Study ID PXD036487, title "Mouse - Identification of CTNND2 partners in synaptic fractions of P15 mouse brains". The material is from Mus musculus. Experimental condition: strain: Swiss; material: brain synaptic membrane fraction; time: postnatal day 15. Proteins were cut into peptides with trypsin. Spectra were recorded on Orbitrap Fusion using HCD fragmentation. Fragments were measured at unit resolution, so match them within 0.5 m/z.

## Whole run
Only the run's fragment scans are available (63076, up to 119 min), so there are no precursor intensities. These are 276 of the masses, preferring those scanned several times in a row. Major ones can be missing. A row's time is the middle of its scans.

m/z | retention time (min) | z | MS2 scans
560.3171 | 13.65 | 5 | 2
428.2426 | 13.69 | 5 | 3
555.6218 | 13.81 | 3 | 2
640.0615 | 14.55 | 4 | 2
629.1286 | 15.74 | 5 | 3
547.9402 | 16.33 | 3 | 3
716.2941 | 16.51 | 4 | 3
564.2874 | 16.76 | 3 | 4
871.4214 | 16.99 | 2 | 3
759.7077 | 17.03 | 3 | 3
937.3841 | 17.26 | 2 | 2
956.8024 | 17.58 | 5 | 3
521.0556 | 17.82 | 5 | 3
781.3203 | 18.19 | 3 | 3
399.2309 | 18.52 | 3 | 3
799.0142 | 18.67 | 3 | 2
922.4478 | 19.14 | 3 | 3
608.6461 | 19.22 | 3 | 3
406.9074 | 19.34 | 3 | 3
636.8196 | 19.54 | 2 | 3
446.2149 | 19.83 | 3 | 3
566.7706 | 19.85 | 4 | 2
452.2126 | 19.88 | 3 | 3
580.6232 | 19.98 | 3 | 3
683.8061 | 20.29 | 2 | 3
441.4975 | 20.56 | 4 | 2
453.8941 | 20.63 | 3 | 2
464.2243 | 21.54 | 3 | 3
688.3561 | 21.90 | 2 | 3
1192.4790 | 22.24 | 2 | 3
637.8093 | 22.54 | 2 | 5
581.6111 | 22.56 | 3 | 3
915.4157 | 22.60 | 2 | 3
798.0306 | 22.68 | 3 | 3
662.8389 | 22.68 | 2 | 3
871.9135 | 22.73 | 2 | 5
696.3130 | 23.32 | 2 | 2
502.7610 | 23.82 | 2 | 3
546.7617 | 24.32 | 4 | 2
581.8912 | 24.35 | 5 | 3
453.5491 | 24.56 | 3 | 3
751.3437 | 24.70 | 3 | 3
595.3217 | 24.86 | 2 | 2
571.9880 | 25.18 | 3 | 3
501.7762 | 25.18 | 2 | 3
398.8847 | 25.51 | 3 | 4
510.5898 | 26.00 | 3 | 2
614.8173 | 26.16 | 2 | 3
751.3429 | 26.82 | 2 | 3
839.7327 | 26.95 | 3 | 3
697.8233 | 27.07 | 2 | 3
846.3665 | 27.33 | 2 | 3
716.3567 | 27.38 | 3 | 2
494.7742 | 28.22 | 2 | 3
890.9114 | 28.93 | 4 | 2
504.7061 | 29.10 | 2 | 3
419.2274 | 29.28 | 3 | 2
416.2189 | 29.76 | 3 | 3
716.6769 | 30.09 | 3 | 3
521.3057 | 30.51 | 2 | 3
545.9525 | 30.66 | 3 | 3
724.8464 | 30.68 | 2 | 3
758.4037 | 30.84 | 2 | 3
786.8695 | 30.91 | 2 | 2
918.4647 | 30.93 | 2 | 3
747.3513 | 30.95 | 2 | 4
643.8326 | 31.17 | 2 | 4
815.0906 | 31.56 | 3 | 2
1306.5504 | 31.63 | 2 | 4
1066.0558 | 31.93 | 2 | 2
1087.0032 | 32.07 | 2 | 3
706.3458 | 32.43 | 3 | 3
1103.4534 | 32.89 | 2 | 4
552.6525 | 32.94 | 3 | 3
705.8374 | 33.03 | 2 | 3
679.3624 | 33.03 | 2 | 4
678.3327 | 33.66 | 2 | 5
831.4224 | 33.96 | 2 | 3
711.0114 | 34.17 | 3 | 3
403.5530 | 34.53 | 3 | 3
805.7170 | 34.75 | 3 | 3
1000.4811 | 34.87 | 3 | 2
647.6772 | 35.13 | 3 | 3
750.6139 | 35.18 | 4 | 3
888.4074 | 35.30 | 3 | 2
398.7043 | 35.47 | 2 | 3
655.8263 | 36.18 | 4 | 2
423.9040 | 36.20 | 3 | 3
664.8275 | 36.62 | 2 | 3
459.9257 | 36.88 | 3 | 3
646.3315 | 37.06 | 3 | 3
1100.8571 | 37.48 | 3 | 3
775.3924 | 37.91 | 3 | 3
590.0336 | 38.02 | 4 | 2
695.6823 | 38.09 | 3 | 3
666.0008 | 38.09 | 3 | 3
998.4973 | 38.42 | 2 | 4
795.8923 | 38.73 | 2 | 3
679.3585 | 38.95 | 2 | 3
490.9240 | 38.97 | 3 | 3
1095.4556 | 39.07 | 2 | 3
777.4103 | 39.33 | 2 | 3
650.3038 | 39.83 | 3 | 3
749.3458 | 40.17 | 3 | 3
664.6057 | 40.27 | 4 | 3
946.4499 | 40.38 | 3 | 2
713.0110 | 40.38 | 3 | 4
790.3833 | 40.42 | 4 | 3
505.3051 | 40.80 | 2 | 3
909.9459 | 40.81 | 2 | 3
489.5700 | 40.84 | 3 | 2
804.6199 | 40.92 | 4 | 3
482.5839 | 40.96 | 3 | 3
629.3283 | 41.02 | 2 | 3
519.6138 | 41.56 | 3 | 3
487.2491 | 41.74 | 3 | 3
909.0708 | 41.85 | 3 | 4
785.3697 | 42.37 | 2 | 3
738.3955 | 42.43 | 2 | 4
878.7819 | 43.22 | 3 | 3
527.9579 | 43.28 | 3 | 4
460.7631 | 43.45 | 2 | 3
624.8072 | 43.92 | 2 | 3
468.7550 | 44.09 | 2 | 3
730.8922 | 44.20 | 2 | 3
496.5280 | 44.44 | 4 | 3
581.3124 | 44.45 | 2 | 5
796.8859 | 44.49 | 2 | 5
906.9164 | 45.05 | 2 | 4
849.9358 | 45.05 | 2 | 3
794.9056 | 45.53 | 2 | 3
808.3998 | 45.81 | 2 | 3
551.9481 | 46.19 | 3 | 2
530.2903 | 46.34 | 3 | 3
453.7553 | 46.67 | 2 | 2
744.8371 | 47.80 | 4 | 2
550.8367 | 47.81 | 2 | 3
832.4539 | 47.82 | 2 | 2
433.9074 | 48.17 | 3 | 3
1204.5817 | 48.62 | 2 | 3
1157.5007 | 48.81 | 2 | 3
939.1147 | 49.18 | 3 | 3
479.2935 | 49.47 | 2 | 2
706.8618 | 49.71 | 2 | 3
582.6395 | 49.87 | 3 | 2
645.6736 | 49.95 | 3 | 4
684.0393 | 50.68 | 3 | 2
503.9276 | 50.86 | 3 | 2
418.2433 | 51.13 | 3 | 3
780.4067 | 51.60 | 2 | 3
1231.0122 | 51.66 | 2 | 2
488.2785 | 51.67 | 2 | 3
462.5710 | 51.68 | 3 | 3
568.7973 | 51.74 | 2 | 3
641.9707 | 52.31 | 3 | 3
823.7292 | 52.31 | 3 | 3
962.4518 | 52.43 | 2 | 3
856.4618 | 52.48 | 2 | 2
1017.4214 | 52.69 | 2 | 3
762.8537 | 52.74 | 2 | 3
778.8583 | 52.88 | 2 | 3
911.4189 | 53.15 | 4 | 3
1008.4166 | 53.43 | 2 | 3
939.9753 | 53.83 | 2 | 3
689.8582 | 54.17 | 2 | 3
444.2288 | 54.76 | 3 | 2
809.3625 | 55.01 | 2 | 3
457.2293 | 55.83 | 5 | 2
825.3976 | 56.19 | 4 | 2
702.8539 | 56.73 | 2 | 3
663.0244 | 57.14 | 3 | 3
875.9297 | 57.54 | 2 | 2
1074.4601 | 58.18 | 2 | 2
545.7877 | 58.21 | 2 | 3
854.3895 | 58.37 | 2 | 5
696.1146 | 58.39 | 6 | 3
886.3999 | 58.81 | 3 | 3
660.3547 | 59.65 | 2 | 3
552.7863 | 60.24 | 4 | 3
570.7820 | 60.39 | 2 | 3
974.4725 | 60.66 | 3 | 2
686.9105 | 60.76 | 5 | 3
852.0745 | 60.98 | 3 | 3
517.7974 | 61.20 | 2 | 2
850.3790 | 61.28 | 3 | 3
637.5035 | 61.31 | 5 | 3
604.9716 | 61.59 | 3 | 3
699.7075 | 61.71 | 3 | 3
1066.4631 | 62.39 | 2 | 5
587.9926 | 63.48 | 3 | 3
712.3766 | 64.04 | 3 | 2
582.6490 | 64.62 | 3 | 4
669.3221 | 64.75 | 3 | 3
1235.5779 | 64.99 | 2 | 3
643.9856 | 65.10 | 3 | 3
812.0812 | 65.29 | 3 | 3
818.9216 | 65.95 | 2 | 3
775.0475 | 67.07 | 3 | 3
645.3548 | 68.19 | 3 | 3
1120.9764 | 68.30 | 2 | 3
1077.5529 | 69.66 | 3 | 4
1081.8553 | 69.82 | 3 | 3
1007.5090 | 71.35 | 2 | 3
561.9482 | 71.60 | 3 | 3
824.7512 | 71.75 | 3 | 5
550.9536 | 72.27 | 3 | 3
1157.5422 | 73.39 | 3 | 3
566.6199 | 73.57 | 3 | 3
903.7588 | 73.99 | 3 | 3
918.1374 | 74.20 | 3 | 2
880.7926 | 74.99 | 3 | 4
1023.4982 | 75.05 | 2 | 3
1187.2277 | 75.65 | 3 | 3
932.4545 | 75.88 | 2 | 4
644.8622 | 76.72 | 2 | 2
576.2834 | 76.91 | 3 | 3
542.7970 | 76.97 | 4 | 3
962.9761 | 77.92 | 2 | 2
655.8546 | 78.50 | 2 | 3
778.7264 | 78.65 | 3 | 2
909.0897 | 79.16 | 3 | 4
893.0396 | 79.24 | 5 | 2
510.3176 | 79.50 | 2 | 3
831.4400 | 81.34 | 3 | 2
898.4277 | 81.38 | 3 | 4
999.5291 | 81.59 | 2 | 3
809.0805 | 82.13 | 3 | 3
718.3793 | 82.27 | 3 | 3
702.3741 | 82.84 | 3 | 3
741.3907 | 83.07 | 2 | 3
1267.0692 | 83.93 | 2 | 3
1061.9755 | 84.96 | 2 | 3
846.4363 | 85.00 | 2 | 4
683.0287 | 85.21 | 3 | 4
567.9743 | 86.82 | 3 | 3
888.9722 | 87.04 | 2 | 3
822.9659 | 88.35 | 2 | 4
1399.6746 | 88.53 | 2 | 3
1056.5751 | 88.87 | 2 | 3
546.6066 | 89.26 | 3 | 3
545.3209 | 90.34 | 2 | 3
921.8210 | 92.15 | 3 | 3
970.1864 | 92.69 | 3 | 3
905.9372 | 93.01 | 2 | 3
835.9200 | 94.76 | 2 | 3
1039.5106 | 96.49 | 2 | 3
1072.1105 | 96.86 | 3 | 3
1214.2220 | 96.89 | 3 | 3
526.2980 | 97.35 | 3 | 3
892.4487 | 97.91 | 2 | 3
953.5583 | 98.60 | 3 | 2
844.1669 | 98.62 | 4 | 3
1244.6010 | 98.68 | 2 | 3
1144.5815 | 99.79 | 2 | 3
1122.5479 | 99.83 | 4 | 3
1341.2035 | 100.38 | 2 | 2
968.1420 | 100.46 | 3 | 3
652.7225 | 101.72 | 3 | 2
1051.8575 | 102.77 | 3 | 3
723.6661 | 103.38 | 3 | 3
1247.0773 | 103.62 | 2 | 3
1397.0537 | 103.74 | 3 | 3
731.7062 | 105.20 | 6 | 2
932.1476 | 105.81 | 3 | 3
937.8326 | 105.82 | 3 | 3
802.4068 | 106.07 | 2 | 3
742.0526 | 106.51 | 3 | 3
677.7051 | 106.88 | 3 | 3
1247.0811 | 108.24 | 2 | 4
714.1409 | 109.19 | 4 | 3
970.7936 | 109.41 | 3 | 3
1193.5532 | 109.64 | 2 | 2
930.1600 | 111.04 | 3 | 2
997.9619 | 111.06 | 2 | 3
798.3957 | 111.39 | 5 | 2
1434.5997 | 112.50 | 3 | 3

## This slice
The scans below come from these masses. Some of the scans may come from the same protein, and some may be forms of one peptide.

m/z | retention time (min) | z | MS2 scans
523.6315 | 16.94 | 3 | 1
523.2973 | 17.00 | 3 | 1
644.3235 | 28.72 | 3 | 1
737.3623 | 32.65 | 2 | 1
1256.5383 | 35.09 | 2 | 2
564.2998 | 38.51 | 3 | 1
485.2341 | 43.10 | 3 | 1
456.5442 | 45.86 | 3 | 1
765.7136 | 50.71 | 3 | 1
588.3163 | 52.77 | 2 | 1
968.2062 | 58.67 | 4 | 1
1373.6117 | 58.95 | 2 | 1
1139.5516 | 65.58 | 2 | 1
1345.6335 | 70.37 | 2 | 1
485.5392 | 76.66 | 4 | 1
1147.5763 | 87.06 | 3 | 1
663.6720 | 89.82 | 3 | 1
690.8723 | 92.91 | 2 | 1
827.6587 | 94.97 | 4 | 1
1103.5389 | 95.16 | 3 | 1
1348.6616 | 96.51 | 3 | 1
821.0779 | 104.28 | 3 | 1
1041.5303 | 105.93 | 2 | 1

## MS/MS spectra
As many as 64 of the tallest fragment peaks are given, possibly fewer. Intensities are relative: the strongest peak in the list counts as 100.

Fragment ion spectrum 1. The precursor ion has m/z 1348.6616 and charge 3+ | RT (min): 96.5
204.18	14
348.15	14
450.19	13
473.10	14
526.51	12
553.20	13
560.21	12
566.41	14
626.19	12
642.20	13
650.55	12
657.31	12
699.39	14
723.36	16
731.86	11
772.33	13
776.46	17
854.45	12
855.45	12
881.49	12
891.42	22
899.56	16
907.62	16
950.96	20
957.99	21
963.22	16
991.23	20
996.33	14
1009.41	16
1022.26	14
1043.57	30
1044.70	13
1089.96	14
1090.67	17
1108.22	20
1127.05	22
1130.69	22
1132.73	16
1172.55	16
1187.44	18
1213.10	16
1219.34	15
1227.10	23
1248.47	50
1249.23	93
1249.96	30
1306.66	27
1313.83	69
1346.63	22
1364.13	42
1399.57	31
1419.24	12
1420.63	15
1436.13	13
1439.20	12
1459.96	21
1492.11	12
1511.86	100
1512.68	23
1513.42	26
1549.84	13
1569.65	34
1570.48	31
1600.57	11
Peak identities: 473.10 = y5 | 657.31 = y7 +AI | 1043.57 = y11 | 1130.69 = y12 +S | 1364.13 = y27++ | 1399.57 = y28++ +A | 1511.86 = y30++ +PQ | 1569.65 = y31++ +D | 1022.26 = b10 | 1549.84 = b30++ | 1044.70 = y11 M+1
Match: SSQGSSMEIDPQATEPGQLRPDDSLTVSSPFAAAIAGAVR
Conf.: strong
Could also be: nothing close

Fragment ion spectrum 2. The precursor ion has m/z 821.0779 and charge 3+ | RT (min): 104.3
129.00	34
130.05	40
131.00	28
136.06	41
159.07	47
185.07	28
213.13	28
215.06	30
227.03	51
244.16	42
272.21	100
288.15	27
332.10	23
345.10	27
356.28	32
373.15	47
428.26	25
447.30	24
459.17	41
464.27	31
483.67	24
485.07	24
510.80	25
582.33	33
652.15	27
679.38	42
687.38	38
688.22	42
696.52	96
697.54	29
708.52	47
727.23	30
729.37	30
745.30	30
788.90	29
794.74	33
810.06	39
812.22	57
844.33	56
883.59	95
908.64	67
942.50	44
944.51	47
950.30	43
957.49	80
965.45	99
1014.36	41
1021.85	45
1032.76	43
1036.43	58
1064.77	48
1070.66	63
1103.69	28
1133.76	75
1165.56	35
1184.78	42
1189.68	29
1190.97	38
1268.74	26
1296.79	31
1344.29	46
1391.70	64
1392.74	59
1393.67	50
Peak identities: 288.15 = y2 +LR | 679.38 = y5 +MLF | 908.64 = y7 +TQ | 1036.43 = y8 +Q | 1165.56 = y9 +E | 1391.70 = y11 +PE | 696.52 = y11++ | 1032.76 = y17++ | 582.33 = b5 | 729.37 = b6 +F | 844.33 = b7 +D | 1070.66 = b9 +LL | 1296.79 = b11 +PE | 1014.36 = b17++ | 957.49 = b8 or b16++ | 1392.74 = y11 M+1
Match: MHEAIFDLLPEEQTQMLFLR
Conf.: very strong
Could also be: nothing close

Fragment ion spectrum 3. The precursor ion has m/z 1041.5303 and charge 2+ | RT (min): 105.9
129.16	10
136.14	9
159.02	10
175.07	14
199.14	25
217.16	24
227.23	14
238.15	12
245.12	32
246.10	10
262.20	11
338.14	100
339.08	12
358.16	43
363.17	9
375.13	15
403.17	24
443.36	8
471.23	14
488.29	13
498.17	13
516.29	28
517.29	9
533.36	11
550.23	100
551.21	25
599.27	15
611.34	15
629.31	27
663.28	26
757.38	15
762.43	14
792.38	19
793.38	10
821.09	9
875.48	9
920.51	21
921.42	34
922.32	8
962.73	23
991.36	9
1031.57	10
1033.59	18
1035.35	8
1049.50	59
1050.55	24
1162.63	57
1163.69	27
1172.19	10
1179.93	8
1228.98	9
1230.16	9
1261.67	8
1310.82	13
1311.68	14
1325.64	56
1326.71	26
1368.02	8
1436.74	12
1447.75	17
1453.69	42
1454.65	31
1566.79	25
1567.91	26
Peak identities: 175.07 = y1 +R | 338.14 = y2 +Y | 550.23 = y4 +PD | 792.38 = y6 +EI | 921.42 = y7 +E | 1049.50 = y8 +Q | 1162.63 = y9 +I | 1325.64 = y10 +Y | 1453.69 = y11 +Q | 1566.79 = y12 +L | 962.73 = y15++ +PFL | 159.02 = b2 +AS | 403.17 = b4 +PF | 516.29 = b5 +L | 629.31 = b6 +L | 757.38 = b7 +Q | 920.51 = b8 +Y | 1033.59 = b9 +I | 238.15 = b3-H2O | 498.17 = b5-H2O | 611.34 = b6-H2O | 375.13 = a4 | 488.29 = a5 | 663.28 = y5 or y10++ | 136.14 = immonium Y | 517.29 = b5 M+1 | 551.21 = y4 M+1 | 793.38 = y6 M+1 | 922.32 = y7 M+1 | 1050.55 = y8 M+1 | 1163.69 = y9 M+1 | 1326.71 = y10 M+1 | 1454.65 = y11 M+1 | 1567.91 = y12 M+1
Match: ASPFLLQYIQEEIPDYR
Conf.: very strong
Could also be: nothing close

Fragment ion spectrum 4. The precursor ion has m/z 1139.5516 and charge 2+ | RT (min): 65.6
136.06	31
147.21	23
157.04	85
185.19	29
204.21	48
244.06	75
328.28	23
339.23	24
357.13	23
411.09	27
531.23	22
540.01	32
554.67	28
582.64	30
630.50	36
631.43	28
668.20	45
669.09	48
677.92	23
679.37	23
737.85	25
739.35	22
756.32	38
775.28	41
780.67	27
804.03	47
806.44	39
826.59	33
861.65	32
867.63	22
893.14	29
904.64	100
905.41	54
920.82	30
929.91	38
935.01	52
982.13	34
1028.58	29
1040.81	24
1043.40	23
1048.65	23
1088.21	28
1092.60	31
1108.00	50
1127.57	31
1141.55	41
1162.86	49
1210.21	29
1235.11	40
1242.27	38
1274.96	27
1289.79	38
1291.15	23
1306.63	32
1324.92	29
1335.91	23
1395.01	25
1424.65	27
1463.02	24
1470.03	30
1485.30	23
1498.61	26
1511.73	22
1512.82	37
Peak identities: 147.21 = y1 +K | 244.06 = y2 +P | 904.64 = y9 | 1162.86 = y11 +EE | 1424.65 = y13 +FD | 1511.73 = y14 +S | 756.32 = y14++ | 411.09 = b4 | 668.20 = b6 +QE | 739.35 = a7
Match: [Gln->pyro-Glu]-QEAVQEVSFDEEPGPPRGVPK
Conf.: strong
Could also be: nothing close

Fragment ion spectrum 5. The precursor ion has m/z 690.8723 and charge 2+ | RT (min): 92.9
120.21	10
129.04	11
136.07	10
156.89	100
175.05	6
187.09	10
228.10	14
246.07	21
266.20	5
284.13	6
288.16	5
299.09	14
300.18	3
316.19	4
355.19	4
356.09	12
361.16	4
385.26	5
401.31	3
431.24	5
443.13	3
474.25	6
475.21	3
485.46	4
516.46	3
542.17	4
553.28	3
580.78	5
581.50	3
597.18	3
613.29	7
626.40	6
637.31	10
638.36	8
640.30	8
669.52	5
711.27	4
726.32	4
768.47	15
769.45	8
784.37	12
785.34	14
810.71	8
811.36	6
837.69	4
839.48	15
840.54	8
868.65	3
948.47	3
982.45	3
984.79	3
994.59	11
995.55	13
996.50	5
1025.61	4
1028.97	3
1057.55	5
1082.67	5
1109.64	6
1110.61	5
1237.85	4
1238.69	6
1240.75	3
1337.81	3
Peak identities: 175.05 = y1 +R | 288.16 = y2 +L | 401.31 = y3 +L | 640.30 = y6 +PAA | 768.47 = y8 +GA | 839.48 = y9 +A | 1025.61 = y10 +W | 1082.67 = y11 +G | 228.10 = b3 +[Acetyl]-AGG | 299.09 = b4 +A | 356.09 = b5 +G | 542.17 = b6 +W | 613.29 = b7 +A | 156.89 = y1-H2O | 769.45 = y8 M+1 | 840.54 = y9 M+1
Match: [Acetyl]-AGGAGWAGAPAALLR
Conf.: very strong
Could also be: nothing close

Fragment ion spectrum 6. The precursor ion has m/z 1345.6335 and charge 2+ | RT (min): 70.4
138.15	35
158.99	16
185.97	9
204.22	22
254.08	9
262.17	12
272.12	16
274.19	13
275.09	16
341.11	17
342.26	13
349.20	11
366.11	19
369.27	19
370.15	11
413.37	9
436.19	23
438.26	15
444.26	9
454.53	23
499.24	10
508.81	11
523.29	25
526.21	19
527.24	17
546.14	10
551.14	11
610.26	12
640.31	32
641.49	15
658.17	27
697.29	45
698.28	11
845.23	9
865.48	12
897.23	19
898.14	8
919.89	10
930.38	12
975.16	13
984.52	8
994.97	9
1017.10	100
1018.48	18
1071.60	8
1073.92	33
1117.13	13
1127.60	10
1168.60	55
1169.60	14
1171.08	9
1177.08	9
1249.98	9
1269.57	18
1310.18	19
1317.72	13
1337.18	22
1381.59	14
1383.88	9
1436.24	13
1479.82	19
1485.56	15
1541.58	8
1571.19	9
Peak identities: 262.17 = y2 +SR | 349.20 = y3 +S | 436.19 = y4 +S | 523.29 = y5 +S | 610.26 = y6 +S | 697.29 = y7 +S | 897.23 = y9 +TV | 984.52 = y10 +S | 1071.60 = y11 +S | 1168.60 = y12 +P | 1269.57 = y13 +T | 1541.58 = y16 +GTN | 1017.10 = y21++ | 1073.92 = y22++ +L | 1117.13 = y23++ +S | 274.19 = b2 +WS | 658.17 = b6 | 369.27 = b3-H2O | 640.31 = b6-H2O | 641.49 = b6-H2O M+1 | 698.28 = y7 M+1 | 898.14 = y9 M+1 | 1169.60 = y12 M+1
Match: WSLASLPSSGYGTNTPSSTVSSSSSSR
Conf.: very strong
Could also be: nothing close

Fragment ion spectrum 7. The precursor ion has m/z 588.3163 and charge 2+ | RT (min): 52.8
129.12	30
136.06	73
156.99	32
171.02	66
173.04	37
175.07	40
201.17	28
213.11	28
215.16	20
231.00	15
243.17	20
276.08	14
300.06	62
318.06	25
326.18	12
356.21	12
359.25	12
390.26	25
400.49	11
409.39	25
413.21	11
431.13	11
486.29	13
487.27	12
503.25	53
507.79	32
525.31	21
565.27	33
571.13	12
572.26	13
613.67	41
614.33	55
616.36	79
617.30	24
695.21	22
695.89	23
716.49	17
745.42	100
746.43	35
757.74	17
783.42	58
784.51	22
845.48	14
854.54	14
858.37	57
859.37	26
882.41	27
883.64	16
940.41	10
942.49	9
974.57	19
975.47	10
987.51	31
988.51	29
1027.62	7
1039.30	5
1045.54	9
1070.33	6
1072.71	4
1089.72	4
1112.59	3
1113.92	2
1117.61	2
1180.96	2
Peak identities: 175.07 = y1 +R | 276.08 = y2 +T | 390.26 = y3 +N | 503.25 = y4 +L | 616.36 = y5 +L | 745.42 = y6 +E | 858.37 = y7 +L | 987.51 = y8 +E | 318.06 = b3 +STE | 431.13 = b4 +L | 156.99 = y1-H2O | 171.02 = b2-H2O | 300.06 = b3-H2O | 413.21 = b4-H2O | 882.41 = b8-H2O | 617.30 = y5 M+1 | 746.43 = y6 M+1 | 859.37 = y7 M+1
Match: STELELLNTR
Conf.: very strong
Could also be: nothing close

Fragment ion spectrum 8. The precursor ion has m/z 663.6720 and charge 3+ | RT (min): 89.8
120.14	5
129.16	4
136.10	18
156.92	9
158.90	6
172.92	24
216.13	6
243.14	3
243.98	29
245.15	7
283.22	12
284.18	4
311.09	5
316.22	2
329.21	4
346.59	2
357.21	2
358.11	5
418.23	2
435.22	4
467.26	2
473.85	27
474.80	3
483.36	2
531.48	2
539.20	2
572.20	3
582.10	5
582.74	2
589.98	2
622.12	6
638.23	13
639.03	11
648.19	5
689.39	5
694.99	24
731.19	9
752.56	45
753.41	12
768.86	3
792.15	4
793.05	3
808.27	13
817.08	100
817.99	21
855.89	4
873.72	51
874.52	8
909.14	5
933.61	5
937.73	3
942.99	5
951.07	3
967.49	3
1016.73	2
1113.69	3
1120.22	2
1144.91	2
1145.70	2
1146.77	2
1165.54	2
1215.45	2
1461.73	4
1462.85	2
Peak identities: 435.22 = y3 +PYR | 473.85 = y7++ | 582.10 = y9++ +TD | 638.23 = y10++ +I | 694.99 = y11++ +I | 752.56 = y12++ +D | 817.08 = y13++ +E | 873.72 = y14++ +I | 909.14 = y15++ +A | 937.73 = y16++ +G | 172.92 = b2 +DG | 243.98 = b3 +A | 357.21 = b4 +I | 418.23 = y3-NH3 | 768.86 = b14-H2O++ | 216.13 = a3 | 329.21 = a4 | 808.27 = y13-H2O++ or y13-NH3++ | 136.10 = immonium Y
Match: DGAIEDIITDLRNQPYR
Conf.: very strong
Could also be: nothing close

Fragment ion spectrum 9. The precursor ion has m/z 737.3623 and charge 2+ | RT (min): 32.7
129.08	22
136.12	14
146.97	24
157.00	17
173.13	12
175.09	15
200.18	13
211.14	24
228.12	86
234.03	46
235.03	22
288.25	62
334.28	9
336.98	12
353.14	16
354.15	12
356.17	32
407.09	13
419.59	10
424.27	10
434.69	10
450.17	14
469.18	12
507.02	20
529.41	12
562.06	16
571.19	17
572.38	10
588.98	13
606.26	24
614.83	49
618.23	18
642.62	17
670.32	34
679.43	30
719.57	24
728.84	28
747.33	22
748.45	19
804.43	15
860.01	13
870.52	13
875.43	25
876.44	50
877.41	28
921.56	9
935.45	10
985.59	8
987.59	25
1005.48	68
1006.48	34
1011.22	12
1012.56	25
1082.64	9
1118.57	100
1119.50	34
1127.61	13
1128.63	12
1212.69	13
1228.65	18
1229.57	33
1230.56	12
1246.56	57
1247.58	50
Peak identities: 175.09 = y1 +R | 288.25 = y2 +L | 618.23 = y5 +NTD | 747.33 = y6 +E | 876.44 = y7 +E | 1005.48 = y8 +E | 1118.57 = y9 +L | 1246.56 = y10 +Q | 228.12 = b2 +VQ | 356.17 = b3 +Q | 469.18 = b4 +L | 1229.57 = y10-NH3 | 211.14 = b2-NH3 | 200.18 = a2 | 877.41 = y7 M+1 | 1006.48 = y8 M+1 | 1119.50 = y9 M+1 | 1230.56 = y10-NH3 M+1 | 1247.58 = y10 M+1
Match: VQQLEEENTDLR
Conf.: very strong
Could also be: nothing close

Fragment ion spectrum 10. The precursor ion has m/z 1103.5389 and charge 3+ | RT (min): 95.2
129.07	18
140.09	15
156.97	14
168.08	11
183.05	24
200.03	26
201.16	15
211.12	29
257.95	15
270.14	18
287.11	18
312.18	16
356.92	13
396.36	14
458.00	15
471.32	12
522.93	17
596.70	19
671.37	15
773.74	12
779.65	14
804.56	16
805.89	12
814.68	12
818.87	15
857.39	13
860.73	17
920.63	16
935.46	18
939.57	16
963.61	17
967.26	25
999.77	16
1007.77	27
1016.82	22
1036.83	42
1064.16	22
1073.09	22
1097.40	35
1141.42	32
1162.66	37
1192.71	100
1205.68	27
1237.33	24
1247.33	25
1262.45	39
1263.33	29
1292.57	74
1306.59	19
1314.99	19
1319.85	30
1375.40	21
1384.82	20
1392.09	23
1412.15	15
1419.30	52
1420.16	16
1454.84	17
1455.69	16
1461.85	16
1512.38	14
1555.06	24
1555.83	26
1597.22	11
Peak identities: 935.46 = y7 | 1192.71 = y9 +KE | 596.70 = y9++ | 818.87 = y13++ | 1262.45 = y21++ | 1419.30 = y24++ +AEI | 1454.84 = y25++ +A | 1555.06 = y27++ +SL | 1036.83 = y27+++ | 200.03 = b2 +AQ | 287.11 = b3 +S | 471.32 = b5 +LA | 671.37 = b7 +AE | 779.65 = b15++ | 920.63 = b25+++ | 156.97 = y1-H2O | 183.05 = b2-NH3 | 270.14 = b3-NH3 | 1141.42 = b12-NH3 | 1306.59 = b24-H2O++ | 1097.40 = p-H2O+++
Match: AQSLAAEIDTASRDELMEALKEQEEINFR as its M+1 isotope
Conf.: very weak
Could also be: nothing close

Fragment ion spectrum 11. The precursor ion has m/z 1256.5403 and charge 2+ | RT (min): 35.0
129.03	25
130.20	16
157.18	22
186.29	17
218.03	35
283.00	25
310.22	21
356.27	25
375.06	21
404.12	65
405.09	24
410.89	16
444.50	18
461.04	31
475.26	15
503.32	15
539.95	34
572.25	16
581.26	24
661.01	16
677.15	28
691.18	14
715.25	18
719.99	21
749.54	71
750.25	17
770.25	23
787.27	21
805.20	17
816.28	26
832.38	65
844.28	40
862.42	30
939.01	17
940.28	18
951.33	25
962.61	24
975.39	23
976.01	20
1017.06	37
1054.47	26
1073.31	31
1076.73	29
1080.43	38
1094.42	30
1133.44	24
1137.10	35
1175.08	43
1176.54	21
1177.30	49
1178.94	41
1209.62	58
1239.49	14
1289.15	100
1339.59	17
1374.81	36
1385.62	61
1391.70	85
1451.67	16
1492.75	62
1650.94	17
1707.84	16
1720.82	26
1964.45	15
Peak identities: 218.03 = y2 +AK | 404.12 = y3 +W | 503.32 = y4 +V | 832.38 = y7 +QNS | 1176.54 = y10 +TNE | 1391.70 = y12 +SQ | 1492.75 = y13 +T | 1650.94 = y15 +SA | 1707.84 = y16 +G | 976.01 = y18++ +DQ | 677.15 = b6 | 805.20 = b7 +Q | 862.42 = b8 +G | 129.03 = y1-H2O | 572.25 = y5-H2O | 787.27 = b7-H2O | 844.28 = b8-H2O | 405.09 = y3 M+1
Match: STEEDDQGSATSQTNEQNSVWAK
Conf.: very strong
Could also be: nothing close

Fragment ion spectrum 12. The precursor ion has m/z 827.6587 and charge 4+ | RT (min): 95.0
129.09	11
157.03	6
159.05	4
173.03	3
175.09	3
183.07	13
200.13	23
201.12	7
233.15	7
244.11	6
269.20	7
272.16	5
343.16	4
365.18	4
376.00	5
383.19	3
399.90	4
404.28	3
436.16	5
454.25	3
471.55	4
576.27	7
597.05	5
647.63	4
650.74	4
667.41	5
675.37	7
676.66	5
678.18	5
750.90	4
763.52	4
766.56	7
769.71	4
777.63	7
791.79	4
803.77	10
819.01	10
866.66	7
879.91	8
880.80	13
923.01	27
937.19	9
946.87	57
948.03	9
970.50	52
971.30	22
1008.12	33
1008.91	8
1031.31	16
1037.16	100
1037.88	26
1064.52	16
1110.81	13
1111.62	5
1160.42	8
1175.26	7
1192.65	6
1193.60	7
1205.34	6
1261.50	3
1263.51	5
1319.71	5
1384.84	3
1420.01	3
Peak identities: 175.09 = y1 +R | 436.16 = y3 +NF | 678.18 = y5 +EI | 404.28 = y6++ +E | 1064.52 = y8 +EQ | 1192.65 = y9 +K | 597.05 = y9++ | 819.01 = y13++ | 1205.34 = y20++ | 803.77 = y20+++ | 923.01 = y23+++ +EID | 946.87 = y24+++ +A | 970.50 = y25+++ +A | 1008.12 = y26+++ +L | 1037.16 = y27+++ +S | 200.13 = b2 +AQ | 157.03 = y1-H2O | 183.07 = b2-NH3 | 269.20 = b3-H2O | 383.19 = b4-NH3 | 454.25 = b5-NH3 | 766.56 = b8-H2O
Match: AQSLAAEIDTASRDELMEALKEQEEINFR
Conf.: very strong
Could also be: nothing close

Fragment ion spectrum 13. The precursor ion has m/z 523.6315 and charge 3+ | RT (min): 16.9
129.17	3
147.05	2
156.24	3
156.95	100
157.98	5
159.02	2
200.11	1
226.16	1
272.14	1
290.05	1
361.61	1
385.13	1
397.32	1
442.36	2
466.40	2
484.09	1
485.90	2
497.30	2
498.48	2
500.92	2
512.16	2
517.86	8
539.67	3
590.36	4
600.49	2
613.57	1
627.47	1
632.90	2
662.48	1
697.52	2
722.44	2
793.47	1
Peak identities: 722.44 = y6 | 539.67 = y10++ | 590.36 = y11++ +T | 147.05 = a2 | 156.95 = b2-H2O or y1-H2O
Match: SSDVTSVVAPKPKPR as its M+1 isotope
Conf.: very strong
Could also be: nothing close

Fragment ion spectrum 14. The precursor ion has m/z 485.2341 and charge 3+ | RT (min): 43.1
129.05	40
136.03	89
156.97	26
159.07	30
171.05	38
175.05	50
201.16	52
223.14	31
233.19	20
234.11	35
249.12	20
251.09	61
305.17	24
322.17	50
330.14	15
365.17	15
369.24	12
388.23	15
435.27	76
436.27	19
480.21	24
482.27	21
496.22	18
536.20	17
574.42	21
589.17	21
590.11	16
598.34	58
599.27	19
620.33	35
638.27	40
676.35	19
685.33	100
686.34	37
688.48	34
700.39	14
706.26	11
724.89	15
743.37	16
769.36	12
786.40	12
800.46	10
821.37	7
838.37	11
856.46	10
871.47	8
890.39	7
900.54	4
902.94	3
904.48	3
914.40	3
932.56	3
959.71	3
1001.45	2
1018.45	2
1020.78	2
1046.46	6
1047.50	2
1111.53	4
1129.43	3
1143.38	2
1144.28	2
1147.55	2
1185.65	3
Peak identities: 175.05 = y1 +R | 322.17 = y2 +F | 435.27 = y3 +L | 598.34 = y4 +Y | 685.33 = y5 +S | 251.09 = b2 +IH | 365.17 = b3 +N | 638.27 = b6 +GES | 769.36 = b7 +M | 856.46 = b8 +S | 305.17 = y2-NH3 | 536.20 = y9-H2O++ | 233.19 = b2-H2O | 838.37 = b8-H2O | 1001.45 = b9-H2O | 223.14 = a2 | 136.03 = immonium Y | 436.27 = y3 M+1 | 599.27 = y4 M+1 | 686.34 = y5 M+1
Match: IHNGESMSYLFR
Conf.: very strong
Could also be: nothing close

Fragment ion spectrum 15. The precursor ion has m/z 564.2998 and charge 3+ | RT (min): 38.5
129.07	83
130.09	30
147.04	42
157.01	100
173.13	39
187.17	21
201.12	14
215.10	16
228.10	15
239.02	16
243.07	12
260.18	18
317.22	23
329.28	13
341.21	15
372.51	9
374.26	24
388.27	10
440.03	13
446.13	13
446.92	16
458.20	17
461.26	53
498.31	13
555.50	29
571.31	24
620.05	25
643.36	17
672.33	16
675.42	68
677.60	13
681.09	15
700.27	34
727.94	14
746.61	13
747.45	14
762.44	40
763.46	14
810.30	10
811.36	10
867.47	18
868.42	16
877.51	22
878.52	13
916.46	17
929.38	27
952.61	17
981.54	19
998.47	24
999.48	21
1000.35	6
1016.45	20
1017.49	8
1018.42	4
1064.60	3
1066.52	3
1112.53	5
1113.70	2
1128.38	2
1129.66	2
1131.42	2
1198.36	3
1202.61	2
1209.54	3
Peak identities: 147.04 = y1 +K | 260.18 = y2 +L | 317.22 = y3 +G | 374.26 = y4 +G | 461.26 = y5 +S | 675.42 = y7 +LT | 762.44 = y8 +S | 877.51 = y9 +D | 228.10 = b2 +KV | 329.28 = b3 +T | 458.20 = b4 +E | 571.31 = b5 +L | 700.27 = b6 +E | 929.38 = b8 +ND | 1016.45 = b9 +S | 1129.66 = b10 +L | 129.07 = y1-H2O | 998.47 = b9-H2O | 1112.53 = b10-NH3 | 672.33 = a6 | 763.46 = y8 M+1 | 878.52 = y9 M+1 | 1017.49 = b9 M+1 | 1113.70 = b10-NH3 M+1
Match: KVTELENDSLTSGGLK
Conf.: very strong
Could also be: nothing close

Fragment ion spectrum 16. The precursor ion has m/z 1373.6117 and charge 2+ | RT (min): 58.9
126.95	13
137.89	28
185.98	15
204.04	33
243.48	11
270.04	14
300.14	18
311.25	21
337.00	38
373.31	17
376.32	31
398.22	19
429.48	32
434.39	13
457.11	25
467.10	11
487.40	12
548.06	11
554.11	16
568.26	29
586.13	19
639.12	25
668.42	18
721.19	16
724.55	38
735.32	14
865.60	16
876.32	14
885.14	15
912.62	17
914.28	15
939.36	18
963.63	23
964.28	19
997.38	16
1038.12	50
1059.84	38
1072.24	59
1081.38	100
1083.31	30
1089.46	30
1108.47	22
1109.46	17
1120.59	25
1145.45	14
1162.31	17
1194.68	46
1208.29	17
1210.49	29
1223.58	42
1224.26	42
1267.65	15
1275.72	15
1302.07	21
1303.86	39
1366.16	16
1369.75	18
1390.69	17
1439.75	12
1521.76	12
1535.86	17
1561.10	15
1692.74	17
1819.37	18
Peak identities: 376.32 = y4 | 876.32 = y10 | 963.63 = y11 +S | 1303.86 = y14 +PWG | 1390.69 = y15 +S | 1692.74 = y18 +SQS | 1081.38 = y23++ | 457.11 = b5 | 1072.24 = y23-H2O++ | 568.26 = b6-H2O | 429.48 = a5 | 912.62 = a10
Match: GGGVWEPGTVNSQSSPWGSGNGANSGGSR
Conf.: strong
Could also be: nothing close

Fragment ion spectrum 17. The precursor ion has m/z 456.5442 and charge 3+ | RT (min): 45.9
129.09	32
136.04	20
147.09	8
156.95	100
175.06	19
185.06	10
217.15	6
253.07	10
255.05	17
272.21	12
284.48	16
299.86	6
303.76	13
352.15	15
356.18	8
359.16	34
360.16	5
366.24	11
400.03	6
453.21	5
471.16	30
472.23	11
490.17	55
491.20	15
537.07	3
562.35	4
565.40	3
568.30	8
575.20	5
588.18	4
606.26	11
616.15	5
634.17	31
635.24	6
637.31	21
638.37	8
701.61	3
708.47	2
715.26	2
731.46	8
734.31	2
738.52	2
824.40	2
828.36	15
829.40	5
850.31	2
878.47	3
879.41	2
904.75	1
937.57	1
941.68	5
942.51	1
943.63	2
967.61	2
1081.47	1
Peak identities: 175.06 = y1 +R | 272.21 = y2 +P | 359.16 = y3 +S | 490.17 = y4 +M | 637.31 = y5 +F | 734.31 = y6 +P | 575.20 = y9++ +HDY | 356.18 = b3 +AFH | 471.16 = b4 +D | 634.17 = b5 +Y | 366.24 = b6++ +P | 878.47 = b7 +F | 156.95 = y1-H2O | 255.05 = y2-NH3 | 453.21 = b4-H2O | 616.15 = b5-H2O | 588.18 = b10-H2O++ | 606.26 = a5 | 136.04 = immonium Y | 360.16 = y3 M+1 | 491.20 = y4 M+1 | 635.24 = b5 M+1 | 638.37 = y5 M+1
Match: AFHDYPFMSPR
Conf.: very strong
Could also be: nothing close

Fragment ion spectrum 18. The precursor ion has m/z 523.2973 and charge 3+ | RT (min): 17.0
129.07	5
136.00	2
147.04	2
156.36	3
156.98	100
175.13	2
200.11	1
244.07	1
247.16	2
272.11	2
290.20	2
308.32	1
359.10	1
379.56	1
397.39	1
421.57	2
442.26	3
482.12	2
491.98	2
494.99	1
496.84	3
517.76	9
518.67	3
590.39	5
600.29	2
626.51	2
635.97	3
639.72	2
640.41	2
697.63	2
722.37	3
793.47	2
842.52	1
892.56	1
Peak identities: 722.37 = y6 | 590.39 = y11++ | 147.04 = a2 | 156.98 = y1-H2O or b2-H2O | 517.76 = p-H2O+++
Match: SSDVTSVVAPKPKPR
Conf.: very strong
Could also be: nothing close

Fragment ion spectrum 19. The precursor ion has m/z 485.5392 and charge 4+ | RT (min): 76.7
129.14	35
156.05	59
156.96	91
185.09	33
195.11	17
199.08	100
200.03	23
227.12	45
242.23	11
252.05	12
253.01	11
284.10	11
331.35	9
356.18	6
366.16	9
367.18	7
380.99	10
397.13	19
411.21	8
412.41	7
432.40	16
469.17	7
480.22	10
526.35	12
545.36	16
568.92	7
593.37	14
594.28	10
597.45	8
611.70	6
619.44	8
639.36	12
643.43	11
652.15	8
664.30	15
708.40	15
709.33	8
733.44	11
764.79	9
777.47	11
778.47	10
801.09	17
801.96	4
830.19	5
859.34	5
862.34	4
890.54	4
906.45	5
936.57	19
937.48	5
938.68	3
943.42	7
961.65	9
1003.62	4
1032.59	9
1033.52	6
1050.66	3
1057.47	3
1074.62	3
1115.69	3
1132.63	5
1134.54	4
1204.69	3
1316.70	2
Peak identities: 156.05 = y1 +H | 284.10 = y2 +K | 397.13 = y3 +I | 526.35 = y4 +E | 639.36 = y5 +L | 936.57 = y8 +PSI | 1050.66 = y9 +N | 708.40 = y12++ +LDH | 764.79 = y13++ +I | 227.12 = b2 +II | 411.21 = b4 +LA | 1003.62 = b9 | 1032.59 = y9-H2O | 619.44 = b6-H2O | 199.08 = a2 or y3++ | 937.48 = y8 M+1
Match: IILAILDHNPSILEIKH
Conf.: very strong
Could also be: nothing close

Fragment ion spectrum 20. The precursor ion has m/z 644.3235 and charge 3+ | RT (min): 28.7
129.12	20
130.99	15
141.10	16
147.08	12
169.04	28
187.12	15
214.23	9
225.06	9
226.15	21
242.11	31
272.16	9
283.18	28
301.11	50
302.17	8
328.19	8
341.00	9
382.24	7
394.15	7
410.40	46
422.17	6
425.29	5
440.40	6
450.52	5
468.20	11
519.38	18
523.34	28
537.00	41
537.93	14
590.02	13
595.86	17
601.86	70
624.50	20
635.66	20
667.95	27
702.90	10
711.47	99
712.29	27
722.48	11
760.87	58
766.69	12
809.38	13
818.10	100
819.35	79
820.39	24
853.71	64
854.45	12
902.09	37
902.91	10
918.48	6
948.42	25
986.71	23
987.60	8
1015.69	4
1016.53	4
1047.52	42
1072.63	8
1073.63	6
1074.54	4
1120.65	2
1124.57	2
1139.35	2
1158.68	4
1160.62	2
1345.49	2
Peak identities: 523.34 = y9++ | 1160.62 = y10 +D | 624.50 = y11++ +S | 667.95 = y12++ +S | 711.47 = y13++ +S | 760.87 = y14++ +V | 818.10 = y15++ +N | 853.71 = y16++ +A | 902.09 = y17++ +P | 601.86 = y17+++ | 129.12 = b2 +GA | 226.15 = b3 +P | 394.15 = b5-NH3
Match: GAPANVSSSDLTGRQEVSR
Conf.: very strong
Could also be: nothing close

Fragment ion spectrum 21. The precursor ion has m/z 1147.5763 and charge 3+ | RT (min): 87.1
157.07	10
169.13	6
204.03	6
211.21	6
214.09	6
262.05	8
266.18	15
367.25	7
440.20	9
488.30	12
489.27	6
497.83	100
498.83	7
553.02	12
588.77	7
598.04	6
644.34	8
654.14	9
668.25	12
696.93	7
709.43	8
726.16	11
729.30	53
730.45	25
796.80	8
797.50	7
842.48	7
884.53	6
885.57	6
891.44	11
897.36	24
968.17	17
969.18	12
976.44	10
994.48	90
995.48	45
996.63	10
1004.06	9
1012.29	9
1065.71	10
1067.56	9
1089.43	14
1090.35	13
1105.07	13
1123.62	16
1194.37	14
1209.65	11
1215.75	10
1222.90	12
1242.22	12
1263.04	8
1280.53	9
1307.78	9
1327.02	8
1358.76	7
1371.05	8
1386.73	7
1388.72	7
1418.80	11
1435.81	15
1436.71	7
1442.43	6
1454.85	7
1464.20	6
Peak identities: 262.05 = y2 +SR | 488.30 = y4 +PE | 729.30 = y7 +PGS | 897.36 = y9 +PA | 994.48 = y10 +P | 497.83 = y10++ | 1209.65 = y12 +SQ | 1105.07 = y31+++ | 726.16 = b7 | 1065.71 = b10 +PLE | 1194.37 = b11 +E | 598.04 = b11++ | 1307.78 = b12 +I | 1435.81 = b13 +Q | 157.07 = y1-H2O | 976.44 = y10-H2O | 1418.80 = b13-NH3 | 214.09 = a2 | 1067.56 = y20++ or y30+++ | 730.45 = y7 M+1 | 995.48 = y10 M+1 | 1436.71 = b13 M+1
Match: QLGLAKDPLEEIQPLNDLDESQPPAPGSPESR
Conf.: strong
Could also be: nothing close

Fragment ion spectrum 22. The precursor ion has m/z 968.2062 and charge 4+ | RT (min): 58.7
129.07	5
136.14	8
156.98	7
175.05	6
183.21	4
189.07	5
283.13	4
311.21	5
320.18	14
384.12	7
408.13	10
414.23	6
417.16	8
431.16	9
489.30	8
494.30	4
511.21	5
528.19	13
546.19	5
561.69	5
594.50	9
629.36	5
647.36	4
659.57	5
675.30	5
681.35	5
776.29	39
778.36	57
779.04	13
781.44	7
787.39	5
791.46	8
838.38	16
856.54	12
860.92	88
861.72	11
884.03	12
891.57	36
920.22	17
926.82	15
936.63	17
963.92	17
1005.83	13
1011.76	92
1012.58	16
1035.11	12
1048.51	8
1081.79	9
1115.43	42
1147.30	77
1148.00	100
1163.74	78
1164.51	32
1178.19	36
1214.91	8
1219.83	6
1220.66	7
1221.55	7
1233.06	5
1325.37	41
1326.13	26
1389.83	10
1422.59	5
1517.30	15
Peak identities: 175.05 = y1 +R | 489.30 = y9++ | 891.57 = y16++ | 1115.43 = y20++ | 1163.74 = y21++ +P | 776.29 = y21+++ | 1325.37 = y24++ +PLL | 884.03 = y24+++ | 926.82 = y25+++ +Q | 1011.76 = y28+++ +PGT | 1147.30 = y33+++ | 189.07 = b2 +MG | 431.16 = b4 +NQ | 528.19 = b5 +P | 838.38 = b9 | 156.98 = y1-H2O | 417.16 = y3-NH3 | 414.23 = b4-NH3 | 511.21 = b5-NH3 | 963.92 = p-H2O++++
Match: MGNQPPGGVPGTQPLLPNSMDPTRQQGHPNMGGSMQR
Conf.: strong
Could also be: nothing close

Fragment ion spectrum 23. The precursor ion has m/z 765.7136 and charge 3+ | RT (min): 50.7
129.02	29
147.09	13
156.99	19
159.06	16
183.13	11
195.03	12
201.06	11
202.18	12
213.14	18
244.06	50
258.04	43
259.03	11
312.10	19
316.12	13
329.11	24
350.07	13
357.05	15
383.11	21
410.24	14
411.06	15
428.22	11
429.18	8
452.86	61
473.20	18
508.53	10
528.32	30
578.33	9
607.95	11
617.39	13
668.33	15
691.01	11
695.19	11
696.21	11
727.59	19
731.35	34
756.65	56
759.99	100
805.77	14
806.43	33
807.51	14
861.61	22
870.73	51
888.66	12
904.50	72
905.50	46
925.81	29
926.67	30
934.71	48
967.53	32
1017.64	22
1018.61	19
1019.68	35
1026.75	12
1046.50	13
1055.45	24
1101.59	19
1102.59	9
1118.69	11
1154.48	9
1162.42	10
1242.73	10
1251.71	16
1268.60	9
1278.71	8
Relative to scan 4, this peptide measures about 17.03 Da heavier. Recurring here: scan 4's y1, y2, y9 and y14++. Shifted by that mass: scan 4's b4 to 428.22.
Peak identities: 147.09 = y1 +K | 244.06 = y2 +P | 904.50 = y9 | 452.86 = y9++ | 756.65 = y14++ | 805.77 = y15++ +V | 934.71 = y17++ +QE | 1019.68 = y19++ +AV | 258.04 = b2 +QE | 329.11 = b3 +A | 428.22 = b4 +V | 696.21 = b12++ | 1026.75 = b19++ | 312.10 = b3-NH3 | 410.24 = b4-H2O | 668.33 = b6-NH3 | 1017.64 = b19-H2O++ | 861.61 = y16-H2O++ or b16-H2O++ | 870.73 = y16++ or b16++ | 759.99 = p-H2O+++ | 905.50 = y9 M+1
Match: QEAVQEVSFDEEPGPPRGVPK
Conf.: very strong
Could also be: nothing close

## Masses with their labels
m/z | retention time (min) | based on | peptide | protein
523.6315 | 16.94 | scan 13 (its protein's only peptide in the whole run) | SSDVTSVVAPKPKPR as its M+1 isotope | Rpgrip1l (rests on one peptide)
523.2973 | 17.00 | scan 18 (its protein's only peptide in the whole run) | SSDVTSVVAPKPKPR | Rpgrip1l (rests on one peptide)
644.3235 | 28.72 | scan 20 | GAPANVSSSDLTGRQEVSR | Csnk1e
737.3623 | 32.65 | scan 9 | VQQLEEENTDLR | Rab11fip4
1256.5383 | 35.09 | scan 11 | STEEDDQGSATSQTNEQNSVWAK | Tnrc6a
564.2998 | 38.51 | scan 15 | KVTELENDSLTSGGLK | Rab11fip4
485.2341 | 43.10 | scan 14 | IHNGESMSYLFR | Prpsap2
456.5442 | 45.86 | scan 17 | AFHDYPFMSPR | a variant or close relative of Ssbp3
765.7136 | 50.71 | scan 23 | QEAVQEVSFDEEPGPPRGVPK | Mast3
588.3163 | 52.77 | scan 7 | STELELLNTR | Rab11fip4
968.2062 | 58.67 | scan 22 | MGNQPPGGVPGTQPLLPNSMDPTRQQGHPNMGGSMQR | Ssbp3
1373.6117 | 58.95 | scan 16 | GGGVWEPGTVNSQSSPWGSGNGANSGGSR | Tnrc6a
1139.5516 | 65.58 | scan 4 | [Gln->pyro-Glu]-QEAVQEVSFDEEPGPPRGVPK | Mast3
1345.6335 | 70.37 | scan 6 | WSLASLPSSGYGTNTPSSTVSSSSSSR | Mast3
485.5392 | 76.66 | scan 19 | IILAILDHNPSILEIKH | Rab11fip4
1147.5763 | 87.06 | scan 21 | QLGLAKDPLEEIQPLNDLDESQPPAPGSPESR | Mast3
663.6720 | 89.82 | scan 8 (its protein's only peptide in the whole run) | DGAIEDIITDLRNQPYR | Fmnl2 (rests on one peptide)
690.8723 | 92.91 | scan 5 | [Acetyl]-AGGAGWAGAPAALLR | Rab11fip4
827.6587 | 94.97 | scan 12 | AQSLAAEIDTASRDELMEALKEQEEINFR | Rab11fip4
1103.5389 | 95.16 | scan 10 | AQSLAAEIDTASRDELMEALKEQEEINFR as its M+1 isotope (only a guess) | Rab11fip4, if the peptide is right
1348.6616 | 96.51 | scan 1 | SSQGSSMEIDPQATEPGQLRPDDSLTVSSPFAAAIAGAVR | Shank2
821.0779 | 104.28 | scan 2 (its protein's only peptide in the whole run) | MHEAIFDLLPEEQTQMLFLR | Vps54 (rests on one peptide)
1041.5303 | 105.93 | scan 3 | ASPFLLQYIQEEIPDYR | Prpsap2

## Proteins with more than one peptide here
- Scans 3 and 14: 2 peptides of Phosphoribosyl pyrophosphate synthase-associated protein 2 (Prpsap2, Q8R574). These scans cover residues 165-181 and 352-363 of its 369 residues.
- Scans 4, 6, 21 and 23: 3 peptides of Microtubule-associated serine/threonine-protein kinase 3 (Mast3, Q3U214). These scans cover residues 106-132, 343-374 and 1282-1302 of its 1321 residues.
- Scans 5, 7, 9, 12, 15 and 19: 6 peptides of Rab11 family-interacting protein 4 (Rab11fip4, Q8BQP8). These scans cover residues 2-16, 349-364, 415-436, 583-611 and 619-635 of its 635 residues. Scan 10 may belong here too.
- Scans 11 and 16: 2 peptides of Trinucleotide repeat-containing gene 6A protein (Tnrc6a, Q3UHK8). These scans cover residues 555-583 and 628-650 of its 1896 residues.
- Scans 17 and 22: 2 peptides of Single-stranded DNA-binding protein 3 (Ssbp3, Q9D032) or of its close relatives.